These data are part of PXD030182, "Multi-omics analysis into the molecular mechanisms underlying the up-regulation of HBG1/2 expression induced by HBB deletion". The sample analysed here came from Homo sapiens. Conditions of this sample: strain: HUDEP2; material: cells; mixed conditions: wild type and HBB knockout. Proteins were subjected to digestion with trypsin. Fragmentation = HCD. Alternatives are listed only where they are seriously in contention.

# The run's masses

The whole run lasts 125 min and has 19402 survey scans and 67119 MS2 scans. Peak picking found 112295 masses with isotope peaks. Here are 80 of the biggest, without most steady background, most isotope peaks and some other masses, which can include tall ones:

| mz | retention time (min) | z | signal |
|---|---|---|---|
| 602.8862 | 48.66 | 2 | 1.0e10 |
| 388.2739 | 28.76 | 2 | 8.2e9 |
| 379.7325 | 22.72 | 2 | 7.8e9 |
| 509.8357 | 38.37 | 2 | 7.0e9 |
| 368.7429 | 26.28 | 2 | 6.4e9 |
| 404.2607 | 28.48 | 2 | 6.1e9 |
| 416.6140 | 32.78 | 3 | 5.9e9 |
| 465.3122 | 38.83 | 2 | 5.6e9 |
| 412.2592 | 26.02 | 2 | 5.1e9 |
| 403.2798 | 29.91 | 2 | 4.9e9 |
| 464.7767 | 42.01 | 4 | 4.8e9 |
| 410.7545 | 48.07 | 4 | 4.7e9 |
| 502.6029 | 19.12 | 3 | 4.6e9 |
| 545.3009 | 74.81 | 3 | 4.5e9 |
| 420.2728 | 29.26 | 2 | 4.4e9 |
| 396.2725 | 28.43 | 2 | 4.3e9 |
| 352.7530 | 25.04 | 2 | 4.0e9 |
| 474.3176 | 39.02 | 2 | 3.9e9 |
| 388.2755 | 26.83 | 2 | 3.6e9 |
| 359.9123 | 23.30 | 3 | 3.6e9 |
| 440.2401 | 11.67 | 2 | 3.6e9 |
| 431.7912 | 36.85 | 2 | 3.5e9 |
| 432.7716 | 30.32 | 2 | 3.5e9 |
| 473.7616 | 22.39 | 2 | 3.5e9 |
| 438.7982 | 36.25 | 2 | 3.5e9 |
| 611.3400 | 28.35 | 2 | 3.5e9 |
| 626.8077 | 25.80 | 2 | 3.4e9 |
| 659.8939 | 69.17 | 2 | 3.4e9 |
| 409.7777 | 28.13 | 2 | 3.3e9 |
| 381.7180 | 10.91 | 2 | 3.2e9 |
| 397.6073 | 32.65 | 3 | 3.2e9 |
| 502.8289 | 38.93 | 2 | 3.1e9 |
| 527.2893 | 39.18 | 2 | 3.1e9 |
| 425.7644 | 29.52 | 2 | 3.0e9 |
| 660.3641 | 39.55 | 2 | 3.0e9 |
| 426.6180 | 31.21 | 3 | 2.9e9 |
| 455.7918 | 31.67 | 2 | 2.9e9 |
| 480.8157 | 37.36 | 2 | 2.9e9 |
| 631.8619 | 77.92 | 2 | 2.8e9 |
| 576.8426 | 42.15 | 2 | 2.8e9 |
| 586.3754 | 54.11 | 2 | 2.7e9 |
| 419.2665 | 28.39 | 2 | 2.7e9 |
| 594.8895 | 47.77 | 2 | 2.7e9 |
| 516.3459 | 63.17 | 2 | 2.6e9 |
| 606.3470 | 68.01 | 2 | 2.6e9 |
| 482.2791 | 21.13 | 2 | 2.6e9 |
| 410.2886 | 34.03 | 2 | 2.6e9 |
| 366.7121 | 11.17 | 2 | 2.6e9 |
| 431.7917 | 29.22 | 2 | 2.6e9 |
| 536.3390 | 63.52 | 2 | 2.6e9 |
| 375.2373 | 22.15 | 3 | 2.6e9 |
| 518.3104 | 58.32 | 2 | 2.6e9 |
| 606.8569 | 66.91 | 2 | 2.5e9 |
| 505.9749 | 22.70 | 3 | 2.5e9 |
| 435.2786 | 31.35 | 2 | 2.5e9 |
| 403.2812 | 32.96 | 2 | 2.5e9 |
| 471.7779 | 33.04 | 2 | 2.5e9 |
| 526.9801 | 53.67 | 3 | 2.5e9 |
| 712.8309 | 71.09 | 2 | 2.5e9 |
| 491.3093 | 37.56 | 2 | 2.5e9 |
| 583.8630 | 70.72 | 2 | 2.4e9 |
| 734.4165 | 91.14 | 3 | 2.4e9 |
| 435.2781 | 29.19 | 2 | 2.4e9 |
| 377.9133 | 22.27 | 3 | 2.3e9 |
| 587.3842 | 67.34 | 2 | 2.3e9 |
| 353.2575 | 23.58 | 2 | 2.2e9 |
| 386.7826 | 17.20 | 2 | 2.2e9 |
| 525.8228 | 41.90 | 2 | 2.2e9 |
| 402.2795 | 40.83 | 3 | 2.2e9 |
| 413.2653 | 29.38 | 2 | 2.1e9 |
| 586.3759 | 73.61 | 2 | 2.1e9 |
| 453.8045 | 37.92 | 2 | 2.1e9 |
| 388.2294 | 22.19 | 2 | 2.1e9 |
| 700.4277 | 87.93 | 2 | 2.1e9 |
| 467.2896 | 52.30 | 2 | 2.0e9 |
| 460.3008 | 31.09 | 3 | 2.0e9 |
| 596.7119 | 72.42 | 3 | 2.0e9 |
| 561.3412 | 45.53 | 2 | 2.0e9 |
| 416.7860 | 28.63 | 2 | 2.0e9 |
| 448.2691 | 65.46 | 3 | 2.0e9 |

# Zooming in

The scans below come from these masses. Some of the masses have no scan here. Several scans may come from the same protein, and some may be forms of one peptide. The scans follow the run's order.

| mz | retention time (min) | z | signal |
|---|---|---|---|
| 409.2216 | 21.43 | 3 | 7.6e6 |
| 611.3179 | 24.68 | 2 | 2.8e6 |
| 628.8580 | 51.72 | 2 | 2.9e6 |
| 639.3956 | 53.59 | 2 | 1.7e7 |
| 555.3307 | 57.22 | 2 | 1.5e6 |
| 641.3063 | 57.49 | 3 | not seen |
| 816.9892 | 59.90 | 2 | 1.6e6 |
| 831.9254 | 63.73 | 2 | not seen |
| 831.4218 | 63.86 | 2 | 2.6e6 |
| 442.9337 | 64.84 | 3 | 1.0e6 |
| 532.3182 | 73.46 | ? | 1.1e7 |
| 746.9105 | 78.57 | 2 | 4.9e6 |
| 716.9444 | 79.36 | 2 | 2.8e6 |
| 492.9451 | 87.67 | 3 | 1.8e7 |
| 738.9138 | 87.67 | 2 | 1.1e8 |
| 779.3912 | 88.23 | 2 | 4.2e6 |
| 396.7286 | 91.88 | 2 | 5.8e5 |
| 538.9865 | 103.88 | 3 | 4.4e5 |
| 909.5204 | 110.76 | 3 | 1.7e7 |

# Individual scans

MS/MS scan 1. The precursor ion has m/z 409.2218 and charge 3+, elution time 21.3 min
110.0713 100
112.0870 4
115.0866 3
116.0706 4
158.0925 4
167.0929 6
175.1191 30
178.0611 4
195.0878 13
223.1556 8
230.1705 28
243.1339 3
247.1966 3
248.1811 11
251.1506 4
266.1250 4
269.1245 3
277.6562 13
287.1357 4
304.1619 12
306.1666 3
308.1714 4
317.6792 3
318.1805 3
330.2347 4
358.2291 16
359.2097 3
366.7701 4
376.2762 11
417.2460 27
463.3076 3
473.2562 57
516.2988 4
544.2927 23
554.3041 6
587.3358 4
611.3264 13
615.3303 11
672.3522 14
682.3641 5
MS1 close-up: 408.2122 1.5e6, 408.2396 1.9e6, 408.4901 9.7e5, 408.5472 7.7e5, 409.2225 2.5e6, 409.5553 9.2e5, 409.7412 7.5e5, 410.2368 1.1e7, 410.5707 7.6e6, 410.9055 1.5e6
Top hit: [+229.1629]-QDAAGHIER
Certainty: 99%
Explained peaks:
| m/z | ion |
|---|---|
| 110.0713 | immonium H |
| 112.0870 | immonium R-17 |
| 158.0925 | y1-17 |
| 167.0929 | int. GH-28 |
| 175.1191 | y1 |
| 195.0878 | int. GH |
| 223.1556 | int. HI-28 |
| 230.1705 | cleaved tag |
| 243.1339 | int. IE |
| 251.1506 | int. HI |
| 266.1250 | int. AGH |
| 277.6562 | y4^2 |
| 287.1357 | y2-17 |
| 304.1619 | y2 |
| 306.1666 | y5^2 |
| 308.1714 | int. GHI |
| 330.2347 | a1 |
| 358.2291 | b1 |
| 417.2460 | y3 |
| 473.2562 | b2 |
| 516.2988 | a3 |
| 544.2927 | b3 |
| 554.3041 | y4 |
| 587.3358 | a4 |
| 611.3264 | y5 |
| 615.3303 | b4 |
| 672.3522 | b5 |
| 682.3641 | y6 |

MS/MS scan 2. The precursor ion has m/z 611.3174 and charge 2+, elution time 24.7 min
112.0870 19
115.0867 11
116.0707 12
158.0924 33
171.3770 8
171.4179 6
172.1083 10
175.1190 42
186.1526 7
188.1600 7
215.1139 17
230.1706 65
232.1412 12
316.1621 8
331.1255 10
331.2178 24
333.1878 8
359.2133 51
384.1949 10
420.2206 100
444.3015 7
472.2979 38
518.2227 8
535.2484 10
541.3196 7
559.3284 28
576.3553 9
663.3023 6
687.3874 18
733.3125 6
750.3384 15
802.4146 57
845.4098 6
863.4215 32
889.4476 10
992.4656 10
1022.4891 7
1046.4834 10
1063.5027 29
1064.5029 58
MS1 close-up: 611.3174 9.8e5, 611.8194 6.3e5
Top hit: [+229.1629]-ELSQDSTGR
Certainty: 99%
Explained peaks:
| m/z | ion |
|---|---|
| 112.0870 | immonium R-17 |
| 158.0924 | y1-17 |
| 175.1190 | y1 |
| 215.1139 | y2-17 |
| 230.1706 | cleaved tag |
| 232.1412 | y2 |
| 316.1621 | y3-17 |
| 331.1255 | int. SQD |
| 331.2178 | a1 |
| 333.1878 | y3 |
| 359.2133 | b1 |
| 420.2206 | y4 |
| 444.3015 | a2 |
| 472.2979 | b2 |
| 518.2227 | y5-17 |
| 535.2484 | y5 |
| 541.3196 | b3-18 |
| 559.3284 | b3 |
| 663.3023 | y6 |
| 687.3874 | b4 |
| 733.3125 | y7-17 |
| 750.3384 | y7 |
| 802.4146 | b5 |
| 845.4098 | y8-18 |
| 863.4215 | y8 |
| 889.4476 | b6 |

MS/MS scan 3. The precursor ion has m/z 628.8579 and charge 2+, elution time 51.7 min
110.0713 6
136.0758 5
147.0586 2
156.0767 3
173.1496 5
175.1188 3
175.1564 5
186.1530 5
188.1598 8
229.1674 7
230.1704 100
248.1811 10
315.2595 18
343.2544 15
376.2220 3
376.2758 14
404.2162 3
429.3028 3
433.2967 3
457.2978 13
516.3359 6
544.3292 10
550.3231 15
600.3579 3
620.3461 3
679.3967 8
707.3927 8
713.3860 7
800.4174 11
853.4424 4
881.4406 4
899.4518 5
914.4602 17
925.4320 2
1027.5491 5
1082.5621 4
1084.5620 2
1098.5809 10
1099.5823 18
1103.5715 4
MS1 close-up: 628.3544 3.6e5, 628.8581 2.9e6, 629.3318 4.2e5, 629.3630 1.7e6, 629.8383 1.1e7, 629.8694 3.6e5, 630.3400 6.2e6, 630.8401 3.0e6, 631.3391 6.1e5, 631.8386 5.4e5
Top hit: [+229.1629]-AGSVYC[+71.0371]K[+229.1629]
Certainty: 30%
Close rivals: [+229.1629]-AGVSYC[+71.0371]K[+229.1629], 10%
Two adjacent residues could be the other way round.
Explained peaks for the leading candidate:
| m/z | ion |
|---|---|
| 136.0758 | immonium Y |
| 230.1704 | cleaved tag |
| 376.2758 | y1 |
| 516.3359 | a4 |
| 544.3292 | b4 |
| 550.3231 | y2 |
| 620.3461 | parent-17^2 |
| 679.3967 | a5 |
| 707.3927 | b5 |
| 713.3860 | y3 |
| 853.4424 | a6 |
| 881.4406 | b6 |

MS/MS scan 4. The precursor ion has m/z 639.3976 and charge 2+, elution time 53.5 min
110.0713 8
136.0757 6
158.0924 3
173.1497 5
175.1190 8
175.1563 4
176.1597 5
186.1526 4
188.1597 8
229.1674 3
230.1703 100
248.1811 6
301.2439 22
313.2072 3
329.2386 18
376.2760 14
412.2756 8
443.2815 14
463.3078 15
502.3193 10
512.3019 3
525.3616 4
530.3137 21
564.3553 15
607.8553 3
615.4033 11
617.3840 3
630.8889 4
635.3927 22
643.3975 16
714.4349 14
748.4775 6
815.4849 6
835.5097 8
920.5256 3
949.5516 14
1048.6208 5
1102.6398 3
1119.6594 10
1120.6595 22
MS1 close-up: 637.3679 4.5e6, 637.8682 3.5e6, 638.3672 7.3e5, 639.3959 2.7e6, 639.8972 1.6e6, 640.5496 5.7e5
Top hit: [+229.1629]-VNSIATSK[+229.1629]
Certainty: 99%
Explained peaks:
| m/z | ion |
|---|---|
| 230.1703 | cleaved tag |
| 301.2439 | a1 |
| 329.2386 | b1 |
| 376.2760 | y1 |
| 443.2815 | b2 |
| 463.3078 | y2 |
| 502.3193 | a3 |
| 512.3019 | b3-18 |
| 530.3137 | b3 |
| 564.3553 | y3 |
| 615.4033 | a4 |
| 617.3840 | y4-18 |
| 635.3927 | y4 |
| 643.3975 | b4 |
| 714.4349 | b5 |
| 748.4775 | y5 |
| 815.4849 | b6 |
| 835.5097 | y6 |
| 949.5516 | y7 |

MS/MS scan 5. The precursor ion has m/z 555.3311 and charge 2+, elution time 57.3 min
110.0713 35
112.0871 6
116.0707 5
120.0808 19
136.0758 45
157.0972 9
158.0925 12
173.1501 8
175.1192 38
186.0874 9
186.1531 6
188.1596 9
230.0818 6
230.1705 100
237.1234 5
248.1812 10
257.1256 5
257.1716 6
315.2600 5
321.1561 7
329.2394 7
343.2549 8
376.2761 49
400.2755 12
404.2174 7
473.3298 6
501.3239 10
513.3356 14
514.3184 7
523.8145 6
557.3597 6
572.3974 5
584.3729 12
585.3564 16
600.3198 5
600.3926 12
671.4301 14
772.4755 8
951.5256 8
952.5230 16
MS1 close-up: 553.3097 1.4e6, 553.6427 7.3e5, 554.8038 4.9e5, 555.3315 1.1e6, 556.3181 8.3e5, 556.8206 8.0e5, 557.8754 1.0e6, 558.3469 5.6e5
Top hit: [+229.1629]-LGTVATYR
Certainty: 99%
Explained peaks:
| m/z | ion |
|---|---|
| 112.0871 | immonium R-17 |
| 136.0758 | immonium Y |
| 158.0925 | y1-17 |
| 175.1192 | y1 |
| 230.1705 | cleaved tag |
| 315.2600 | a1 |
| 321.1561 | y2-17 |
| 343.2549 | b1 |
| 400.2755 | b2 |
| 473.3298 | a3 |
| 501.3239 | b3 |
| 572.3974 | a4 |
| 600.3926 | b4 |
| 671.4301 | b5 |
| 772.4755 | b6 |

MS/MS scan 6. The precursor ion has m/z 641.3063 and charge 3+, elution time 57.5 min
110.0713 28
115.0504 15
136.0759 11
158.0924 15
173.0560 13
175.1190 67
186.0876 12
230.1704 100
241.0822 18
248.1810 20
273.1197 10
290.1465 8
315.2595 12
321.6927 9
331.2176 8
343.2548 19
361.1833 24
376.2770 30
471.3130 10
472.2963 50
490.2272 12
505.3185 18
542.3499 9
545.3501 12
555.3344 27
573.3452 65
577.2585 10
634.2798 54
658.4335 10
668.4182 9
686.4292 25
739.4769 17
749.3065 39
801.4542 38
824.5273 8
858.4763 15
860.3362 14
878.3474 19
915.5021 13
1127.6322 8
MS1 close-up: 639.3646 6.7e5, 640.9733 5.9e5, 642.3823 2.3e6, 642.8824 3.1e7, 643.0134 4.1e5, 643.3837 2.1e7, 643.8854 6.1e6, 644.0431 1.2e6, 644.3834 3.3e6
Top hit: [+229.1629]-LETLDGGQEDGSEADR at M+1
Certainty: 99%
Explained peaks:
| m/z | ion |
|---|---|
| 115.0504 | int. GG |
| 158.0924 | y1-17 |
| 173.0560 | int. DG |
| 175.1190 | y1 |
| 186.0876 | int. GQ |
| 230.1704 | cleaved tag |
| 273.1197 | y2-17 |
| 290.1465 | y2 |
| 315.2595 | a1 |
| 343.2548 | b1 |
| 361.1833 | y3 |
| 472.2963 | b2 |
| 490.2272 | y4 |
| 545.3501 | a3 |
| 555.3344 | b3-18 |
| 573.3452 | b3 |
| 577.2585 | y5 |
| 634.2798 | y6 |
| 658.4335 | a4 |
| 668.4182 | b4-18 |
| 686.4292 | b4 |
| 749.3065 | y7 |
| 801.4542 | b5 |
| 858.4763 | b6 |
| 860.3362 | y8-18 |
| 878.3474 | y8 |
| 915.5021 | b7 |

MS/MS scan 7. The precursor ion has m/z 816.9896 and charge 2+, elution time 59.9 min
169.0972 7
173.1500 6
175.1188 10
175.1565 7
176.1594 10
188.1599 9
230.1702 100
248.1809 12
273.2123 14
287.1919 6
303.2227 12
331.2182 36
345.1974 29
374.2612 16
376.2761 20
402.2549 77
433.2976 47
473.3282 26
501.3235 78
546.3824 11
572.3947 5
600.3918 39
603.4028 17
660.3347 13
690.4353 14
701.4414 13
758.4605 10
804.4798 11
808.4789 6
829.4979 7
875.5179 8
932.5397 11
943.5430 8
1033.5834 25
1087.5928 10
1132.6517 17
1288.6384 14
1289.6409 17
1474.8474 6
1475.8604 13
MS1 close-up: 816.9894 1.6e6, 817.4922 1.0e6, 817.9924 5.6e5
Top hit: [+229.1629]-TAVVTGANSGIGK[+229.1629]
Certainty: 99%
Explained peaks:
| m/z | ion |
|---|---|
| 230.1702 | cleaved tag |
| 303.2227 | a1 |
| 331.2182 | b1 |
| 374.2612 | a2 |
| 376.2761 | y1 |
| 402.2549 | b2 |
| 433.2976 | y2 |
| 473.3282 | a3 |
| 501.3235 | b3 |
| 546.3824 | y3 |
| 572.3947 | a4 |
| 600.3918 | b4 |
| 603.4028 | y4 |
| 690.4353 | y5 |
| 701.4414 | b5 |
| 758.4605 | b6 |
| 804.4798 | y6 |
| 808.4789 | parent-17^2 |
| 829.4979 | b7 |
| 875.5179 | y7 |
| 932.5397 | y8 |
| 943.5430 | b8 |
| 1033.5834 | y9 |
| 1087.5928 | b10 |
| 1132.6517 | y10 |

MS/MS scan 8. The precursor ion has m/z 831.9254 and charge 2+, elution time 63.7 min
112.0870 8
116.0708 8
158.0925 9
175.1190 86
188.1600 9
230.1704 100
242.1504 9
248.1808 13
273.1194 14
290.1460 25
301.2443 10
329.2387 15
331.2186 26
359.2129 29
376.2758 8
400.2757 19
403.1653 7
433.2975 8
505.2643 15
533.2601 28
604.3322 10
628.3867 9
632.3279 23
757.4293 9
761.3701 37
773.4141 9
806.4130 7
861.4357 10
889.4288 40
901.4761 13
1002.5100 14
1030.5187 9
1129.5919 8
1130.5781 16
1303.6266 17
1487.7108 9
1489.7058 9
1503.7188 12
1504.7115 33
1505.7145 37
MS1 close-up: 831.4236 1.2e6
Top hit: [+229.1629]-EC[+71.0371]VEQLQLEDR at M+1
Certainty: 90%
Explained peaks:
| m/z | ion |
|---|---|
| 112.0870 | immonium R-17 |
| 158.0925 | y1-17 |
| 175.1190 | y1 |
| 230.1704 | cleaved tag |
| 242.1504 | int. QL |
| 273.1194 | y2-17 |
| 290.1460 | y2 |
| 331.2186 | a1 |
| 359.2129 | b1 |
| 403.1653 | int. C[+71.0371]VE |
| 505.2643 | a2 |
| 533.2601 | b2 |
| 604.3322 | a3 |
| 632.3279 | b3 |
| 761.3701 | b4 |
| 773.4141 | y6 |
| 861.4357 | a5 |
| 889.4288 | b5 |
| 901.4761 | y7 |
| 1002.5100 | b6 |
| 1030.5187 | y8 |
| 1129.5919 | y9 |
| 1130.5781 | b7 |
| 1303.6266 | y10 |
| 1487.7108 | b10 |

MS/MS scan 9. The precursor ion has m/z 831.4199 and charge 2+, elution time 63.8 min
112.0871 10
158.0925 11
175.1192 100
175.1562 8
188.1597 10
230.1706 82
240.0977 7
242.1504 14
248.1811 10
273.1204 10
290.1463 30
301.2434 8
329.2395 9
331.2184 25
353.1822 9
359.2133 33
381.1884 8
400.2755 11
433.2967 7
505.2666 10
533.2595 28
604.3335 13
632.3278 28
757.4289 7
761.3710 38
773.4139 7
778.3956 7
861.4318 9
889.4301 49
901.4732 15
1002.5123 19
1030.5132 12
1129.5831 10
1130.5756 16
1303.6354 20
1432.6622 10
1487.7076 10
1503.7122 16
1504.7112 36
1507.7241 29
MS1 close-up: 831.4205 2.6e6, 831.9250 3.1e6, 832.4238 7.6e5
Top hit: [+229.1629]-EC[+71.0371]VEQLQLEDR
Certainty: 90%
Explained peaks:
| m/z | ion |
|---|---|
| 112.0871 | immonium R-17 |
| 158.0925 | y1-17 |
| 175.1192 | y1 |
| 230.1706 | cleaved tag |
| 242.1504 | int. QL |
| 273.1204 | y2-17 |
| 290.1463 | y2 |
| 331.2184 | a1 |
| 359.2133 | b1 |
| 505.2666 | a2 |
| 533.2595 | b2 |
| 604.3335 | a3 |
| 632.3278 | b3 |
| 761.3710 | b4 |
| 773.4139 | y6 |
| 861.4318 | a5 |
| 889.4301 | b5 |
| 901.4732 | y7 |
| 1002.5123 | b6 |
| 1030.5132 | y8 |
| 1129.5831 | y9 |
| 1130.5756 | b7 |
| 1303.6354 | y10 |

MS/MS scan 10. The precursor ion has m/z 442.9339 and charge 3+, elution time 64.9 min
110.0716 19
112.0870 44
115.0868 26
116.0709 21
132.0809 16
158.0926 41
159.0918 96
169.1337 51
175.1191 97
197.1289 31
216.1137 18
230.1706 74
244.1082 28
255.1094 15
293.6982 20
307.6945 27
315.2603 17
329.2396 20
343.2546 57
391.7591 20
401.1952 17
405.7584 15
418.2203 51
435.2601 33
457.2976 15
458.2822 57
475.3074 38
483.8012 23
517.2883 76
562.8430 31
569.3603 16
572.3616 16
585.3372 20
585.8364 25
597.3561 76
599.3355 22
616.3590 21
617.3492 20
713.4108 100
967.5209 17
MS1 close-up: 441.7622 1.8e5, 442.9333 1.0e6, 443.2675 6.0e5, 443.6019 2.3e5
Top hit: [+229.1629]-LDRPVVGWR
Certainty: 99%
Explained peaks:
| m/z | ion |
|---|---|
| 112.0870 | immonium R-17 |
| 158.0926 | y1-17 |
| 159.0918 | immonium W |
| 169.1337 | int. PV-28 |
| 175.1191 | y1 |
| 197.1289 | int. PV |
| 216.1137 | int. GW-28 |
| 230.1706 | cleaved tag |
| 244.1082 | int. GW |
| 307.6945 | b3^2 |
| 315.2603 | a1 |
| 343.2546 | b1 |
| 401.1952 | y3-17 |
| 405.7584 | b5^2 |
| 418.2203 | y3 |
| 435.2601 | y7^2 |
| 458.2822 | b2 |
| 483.8012 | b7^2 |
| 517.2883 | y4 |
| 597.3561 | b3-17 |
| 599.3355 | y5-17 |
| 616.3590 | y5 |
| 713.4108 | y6 |
| 967.5209 | y8-17 |

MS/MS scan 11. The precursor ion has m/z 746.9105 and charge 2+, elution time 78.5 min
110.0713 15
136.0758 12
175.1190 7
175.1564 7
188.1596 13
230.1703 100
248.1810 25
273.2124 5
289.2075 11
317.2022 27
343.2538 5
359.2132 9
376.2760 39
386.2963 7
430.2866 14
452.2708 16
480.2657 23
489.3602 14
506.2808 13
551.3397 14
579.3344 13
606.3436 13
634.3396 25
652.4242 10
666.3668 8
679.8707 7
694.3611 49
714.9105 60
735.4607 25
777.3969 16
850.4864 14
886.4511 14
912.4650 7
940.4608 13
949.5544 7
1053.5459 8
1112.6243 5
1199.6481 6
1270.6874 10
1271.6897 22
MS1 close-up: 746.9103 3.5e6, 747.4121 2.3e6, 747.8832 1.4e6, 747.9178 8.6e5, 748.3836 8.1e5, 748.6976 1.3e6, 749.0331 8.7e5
Top hit: [+229.1629]-SYVDM[+15.9949]YLK[+229.1629]
Certainty: 99%
Explained peaks:
| m/z | ion |
|---|---|
| 136.0758 | immonium Y |
| 230.1703 | cleaved tag |
| 289.2075 | a1 |
| 317.2022 | b1 |
| 376.2760 | y1 |
| 452.2708 | a2 |
| 480.2657 | b2 |
| 489.3602 | y2 |
| 551.3397 | a3 |
| 579.3344 | b3 |
| 652.4242 | y3 |
| 666.3668 | a4 |
| 694.3611 | b4 |
| 714.9105 | parent-64^2 |
| 735.4607 | y4-64 |
| 777.3969 | b5-64 |
| 850.4864 | y5-64 |
| 940.4608 | b6-64 |
| 949.5544 | y6-64 |
| 1053.5459 | b7-64 |
| 1112.6243 | y7-64 |

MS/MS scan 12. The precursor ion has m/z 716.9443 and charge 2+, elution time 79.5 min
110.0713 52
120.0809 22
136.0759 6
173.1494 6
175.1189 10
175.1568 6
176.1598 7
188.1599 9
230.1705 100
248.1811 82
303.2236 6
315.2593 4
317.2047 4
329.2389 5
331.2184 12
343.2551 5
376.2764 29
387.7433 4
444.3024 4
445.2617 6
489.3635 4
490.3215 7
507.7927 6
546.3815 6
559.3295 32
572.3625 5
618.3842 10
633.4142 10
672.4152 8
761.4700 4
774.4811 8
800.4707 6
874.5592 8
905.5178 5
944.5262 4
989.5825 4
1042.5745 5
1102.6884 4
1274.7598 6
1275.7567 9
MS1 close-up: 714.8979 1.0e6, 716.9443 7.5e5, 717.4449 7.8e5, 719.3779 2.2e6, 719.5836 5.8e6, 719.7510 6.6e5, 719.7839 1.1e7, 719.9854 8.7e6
Top hit: [+229.1629]-TLDLQSGLK[+229.1629]
Certainty: 99%
Explained peaks:
| m/z | ion |
|---|---|
| 230.1705 | cleaved tag |
| 303.2236 | a1 |
| 331.2184 | b1 |
| 376.2764 | y1 |
| 444.3024 | b2 |
| 489.3635 | y2 |
| 546.3815 | y3 |
| 559.3295 | b3 |
| 633.4142 | y4 |
| 672.4152 | b4 |
| 761.4700 | y5 |
| 800.4707 | b5 |
| 874.5592 | y6 |
| 944.5262 | b7 |
| 989.5825 | y7 |

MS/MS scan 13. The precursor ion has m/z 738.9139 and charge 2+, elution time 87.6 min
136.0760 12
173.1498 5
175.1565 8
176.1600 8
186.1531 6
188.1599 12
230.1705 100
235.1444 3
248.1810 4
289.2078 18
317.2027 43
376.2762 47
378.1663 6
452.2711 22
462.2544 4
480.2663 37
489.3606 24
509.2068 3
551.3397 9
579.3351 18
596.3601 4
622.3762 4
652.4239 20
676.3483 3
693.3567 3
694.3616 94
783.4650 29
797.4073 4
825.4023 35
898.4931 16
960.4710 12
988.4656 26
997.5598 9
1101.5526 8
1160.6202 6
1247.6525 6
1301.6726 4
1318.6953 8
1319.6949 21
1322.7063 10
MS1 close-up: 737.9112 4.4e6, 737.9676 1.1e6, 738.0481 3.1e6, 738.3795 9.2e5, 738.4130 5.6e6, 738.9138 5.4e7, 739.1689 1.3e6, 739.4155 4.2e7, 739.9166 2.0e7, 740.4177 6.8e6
Relative to scan 11, this peptide measures about 15.99 Da lighter. Shared peaks include that scan's b1, b2, b3, b4, y1, y2 and y3.
Top hit: [+229.1629]-SYVDMYLK[+229.1629]
Certainty: 99%
Explained peaks:
| m/z | ion |
|---|---|
| 136.0760 | immonium Y |
| 230.1705 | cleaved tag |
| 289.2078 | a1 |
| 317.2027 | b1 |
| 376.2762 | y1 |
| 378.1663 | int. YVD |
| 452.2711 | a2 |
| 462.2544 | b2-18 |
| 480.2663 | b2 |
| 489.3606 | y2 |
| 509.2068 | int. YVDM |
| 551.3397 | a3 |
| 579.3351 | b3 |
| 652.4239 | y3 |
| 676.3483 | b4-18 |
| 694.3616 | b4 |
| 783.4650 | y4 |
| 797.4073 | a5 |
| 825.4023 | b5 |
| 898.4931 | y5 |
| 960.4710 | a6 |
| 988.4656 | b6 |
| 997.5598 | y6 |
| 1101.5526 | b7 |
| 1160.6202 | y7 |

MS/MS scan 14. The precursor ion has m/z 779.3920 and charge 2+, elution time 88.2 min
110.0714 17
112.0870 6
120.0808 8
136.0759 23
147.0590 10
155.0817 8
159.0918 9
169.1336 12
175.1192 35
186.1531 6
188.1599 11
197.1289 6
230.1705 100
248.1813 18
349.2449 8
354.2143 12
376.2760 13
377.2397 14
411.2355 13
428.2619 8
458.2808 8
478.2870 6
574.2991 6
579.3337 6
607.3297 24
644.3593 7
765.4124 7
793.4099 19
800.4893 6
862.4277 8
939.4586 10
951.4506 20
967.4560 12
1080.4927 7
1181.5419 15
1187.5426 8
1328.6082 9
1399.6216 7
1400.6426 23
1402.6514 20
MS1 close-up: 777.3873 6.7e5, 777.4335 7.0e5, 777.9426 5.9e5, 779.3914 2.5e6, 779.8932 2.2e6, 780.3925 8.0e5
Top hit: [+229.1629]-FTEWC[+71.0371]YGPVR
Certainty: 90%
Explained peaks:
| m/z | ion |
|---|---|
| 112.0870 | immonium R-17 |
| 120.0808 | immonium F |
| 136.0759 | immonium Y |
| 155.0817 | int. GP |
| 159.0918 | immonium W |
| 169.1336 | int. PV-28 |
| 175.1192 | y1 |
| 197.1289 | int. PV |
| 230.1705 | cleaved tag |
| 349.2449 | a1 |
| 354.2143 | y3-17 |
| 377.2397 | b1 |
| 411.2355 | y4-17 |
| 428.2619 | y4 |
| 478.2870 | b2 |
| 574.2991 | y5-17 |
| 579.3337 | a3 |
| 607.3297 | b3 |
| 765.4124 | a4 |
| 793.4099 | b4 |
| 939.4586 | a5 |
| 951.4506 | y7 |
| 967.4560 | b5 |
| 1080.4927 | y8 |
| 1181.5419 | y9 |
| 1187.5426 | b7 |

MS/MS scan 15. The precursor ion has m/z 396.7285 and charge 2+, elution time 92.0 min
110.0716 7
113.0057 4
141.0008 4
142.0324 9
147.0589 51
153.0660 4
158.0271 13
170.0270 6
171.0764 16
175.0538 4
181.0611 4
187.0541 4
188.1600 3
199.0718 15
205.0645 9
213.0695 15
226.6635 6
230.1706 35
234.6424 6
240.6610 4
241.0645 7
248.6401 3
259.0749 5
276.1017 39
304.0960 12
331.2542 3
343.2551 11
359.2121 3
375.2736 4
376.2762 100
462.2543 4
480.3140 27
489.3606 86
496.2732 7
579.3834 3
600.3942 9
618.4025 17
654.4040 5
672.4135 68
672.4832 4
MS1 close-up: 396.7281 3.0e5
Top hit: no confident match

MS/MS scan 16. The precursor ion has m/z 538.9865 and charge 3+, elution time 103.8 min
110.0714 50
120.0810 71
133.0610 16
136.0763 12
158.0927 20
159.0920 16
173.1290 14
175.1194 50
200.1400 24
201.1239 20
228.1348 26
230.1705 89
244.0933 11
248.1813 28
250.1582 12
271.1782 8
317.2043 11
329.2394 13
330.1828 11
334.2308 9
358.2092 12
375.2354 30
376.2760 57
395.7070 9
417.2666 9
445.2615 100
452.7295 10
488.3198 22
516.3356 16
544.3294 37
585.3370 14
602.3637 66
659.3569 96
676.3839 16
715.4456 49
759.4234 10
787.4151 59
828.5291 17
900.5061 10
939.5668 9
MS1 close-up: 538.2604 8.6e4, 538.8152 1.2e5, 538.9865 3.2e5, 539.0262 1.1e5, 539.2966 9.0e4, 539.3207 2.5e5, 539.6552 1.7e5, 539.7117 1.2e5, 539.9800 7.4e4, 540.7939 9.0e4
Top hit: [+229.1629]-SQVDQLLNISLR
Certainty: 99%
Explained peaks:
| m/z | ion |
|---|---|
| 158.0927 | y1-17 |
| 173.1290 | int. IS-28 |
| 175.1194 | y1 |
| 200.1400 | int. QV-28 |
| 201.1239 | int. IS |
| 228.1348 | int. QV |
| 230.1705 | cleaved tag |
| 244.0933 | int. DQ |
| 271.1782 | y2-17 |
| 317.2043 | b1 |
| 358.2092 | y3-17 |
| 375.2354 | y3 |
| 417.2666 | a2 |
| 445.2615 | b2 |
| 488.3198 | y4 |
| 516.3356 | a3 |
| 544.3294 | b3 |
| 585.3370 | y5-17 |
| 602.3637 | y5 |
| 659.3569 | b4 |
| 715.4456 | y6 |
| 759.4234 | a5 |
| 787.4151 | b5 |
| 828.5291 | y7 |
| 900.5061 | b6 |
| 939.5668 | y8-17 |

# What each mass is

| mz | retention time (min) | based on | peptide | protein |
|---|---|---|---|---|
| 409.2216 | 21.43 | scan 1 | [+229.1629]-QDAAGHIER | ZNF106 |
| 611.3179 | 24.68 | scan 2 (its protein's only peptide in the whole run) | [+229.1629]-ELSQDSTGR | SMS (rests on one peptide) |
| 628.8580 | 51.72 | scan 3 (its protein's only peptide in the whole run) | [+229.1629]-AGSVYC[+71.0371]K[+229.1629] (only a guess) | LHX4, if the peptide is right (rests on one peptide) |
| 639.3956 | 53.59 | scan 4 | [+229.1629]-VNSIATSK[+229.1629] | TOP2A |
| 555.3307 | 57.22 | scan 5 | [+229.1629]-LGTVATYR | ZNF106 |
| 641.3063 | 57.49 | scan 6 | [+229.1629]-LETLDGGQEDGSEADR at M+1 | TRPV2 |
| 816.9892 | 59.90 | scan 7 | [+229.1629]-TAVVTGANSGIGK[+229.1629] | DHRS13 |
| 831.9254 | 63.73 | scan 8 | [+229.1629]-EC[+71.0371]VEQLQLEDR at M+1 | ZNF106 |
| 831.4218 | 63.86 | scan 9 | [+229.1629]-EC[+71.0371]VEQLQLEDR | ZNF106 |
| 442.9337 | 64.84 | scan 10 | [+229.1629]-LDRPVVGWR | DHRS13 |
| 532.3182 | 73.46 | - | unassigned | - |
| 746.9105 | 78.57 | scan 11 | [+229.1629]-SYVDM[+15.9949]YLK[+229.1629] | TOP2A |
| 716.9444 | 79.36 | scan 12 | [+229.1629]-TLDLQSGLK[+229.1629] | ZNF106 |
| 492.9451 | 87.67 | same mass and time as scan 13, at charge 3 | [+229.1629]-SYVDMYLK[+229.1629] | TOP2A |
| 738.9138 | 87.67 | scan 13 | [+229.1629]-SYVDMYLK[+229.1629] | TOP2A |
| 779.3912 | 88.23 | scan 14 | [+229.1629]-FTEWC[+71.0371]YGPVR | TRPV2 |
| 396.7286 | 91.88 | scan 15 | unassigned | - |
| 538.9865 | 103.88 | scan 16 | [+229.1629]-SQVDQLLNISLR | ZNF106 |
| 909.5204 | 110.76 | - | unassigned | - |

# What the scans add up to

- Scans 1, 5, 8, 9, 12 and 16: 5 peptides of Zinc finger protein 106 (ZNF106, Q9H2Y7). These scans cover residues 288-295, 357-365, 1048-1059, 1607-1617 and 1865-1873 of its 1883 residues.
- Scans 4, 11 and 13: 2 peptides of DNA topoisomerase 2-alpha (TOP2A, P11388). These scans cover residues 269-276 and 314-321 of its 1531 residues.
- Scans 6 and 14: 2 peptides of Transient receptor potential cation channel subfamily V member 2 (TRPV2, Q9Y5S1). These scans cover residues 12-27 and 328-337 of its 764 residues.
- Scans 7 and 10: 2 peptides of Dehydrogenase/reductase SDR family member 13 (DHRS13, Q6UX07). These scans cover residues 38-50 and 183-191 of its 377 residues.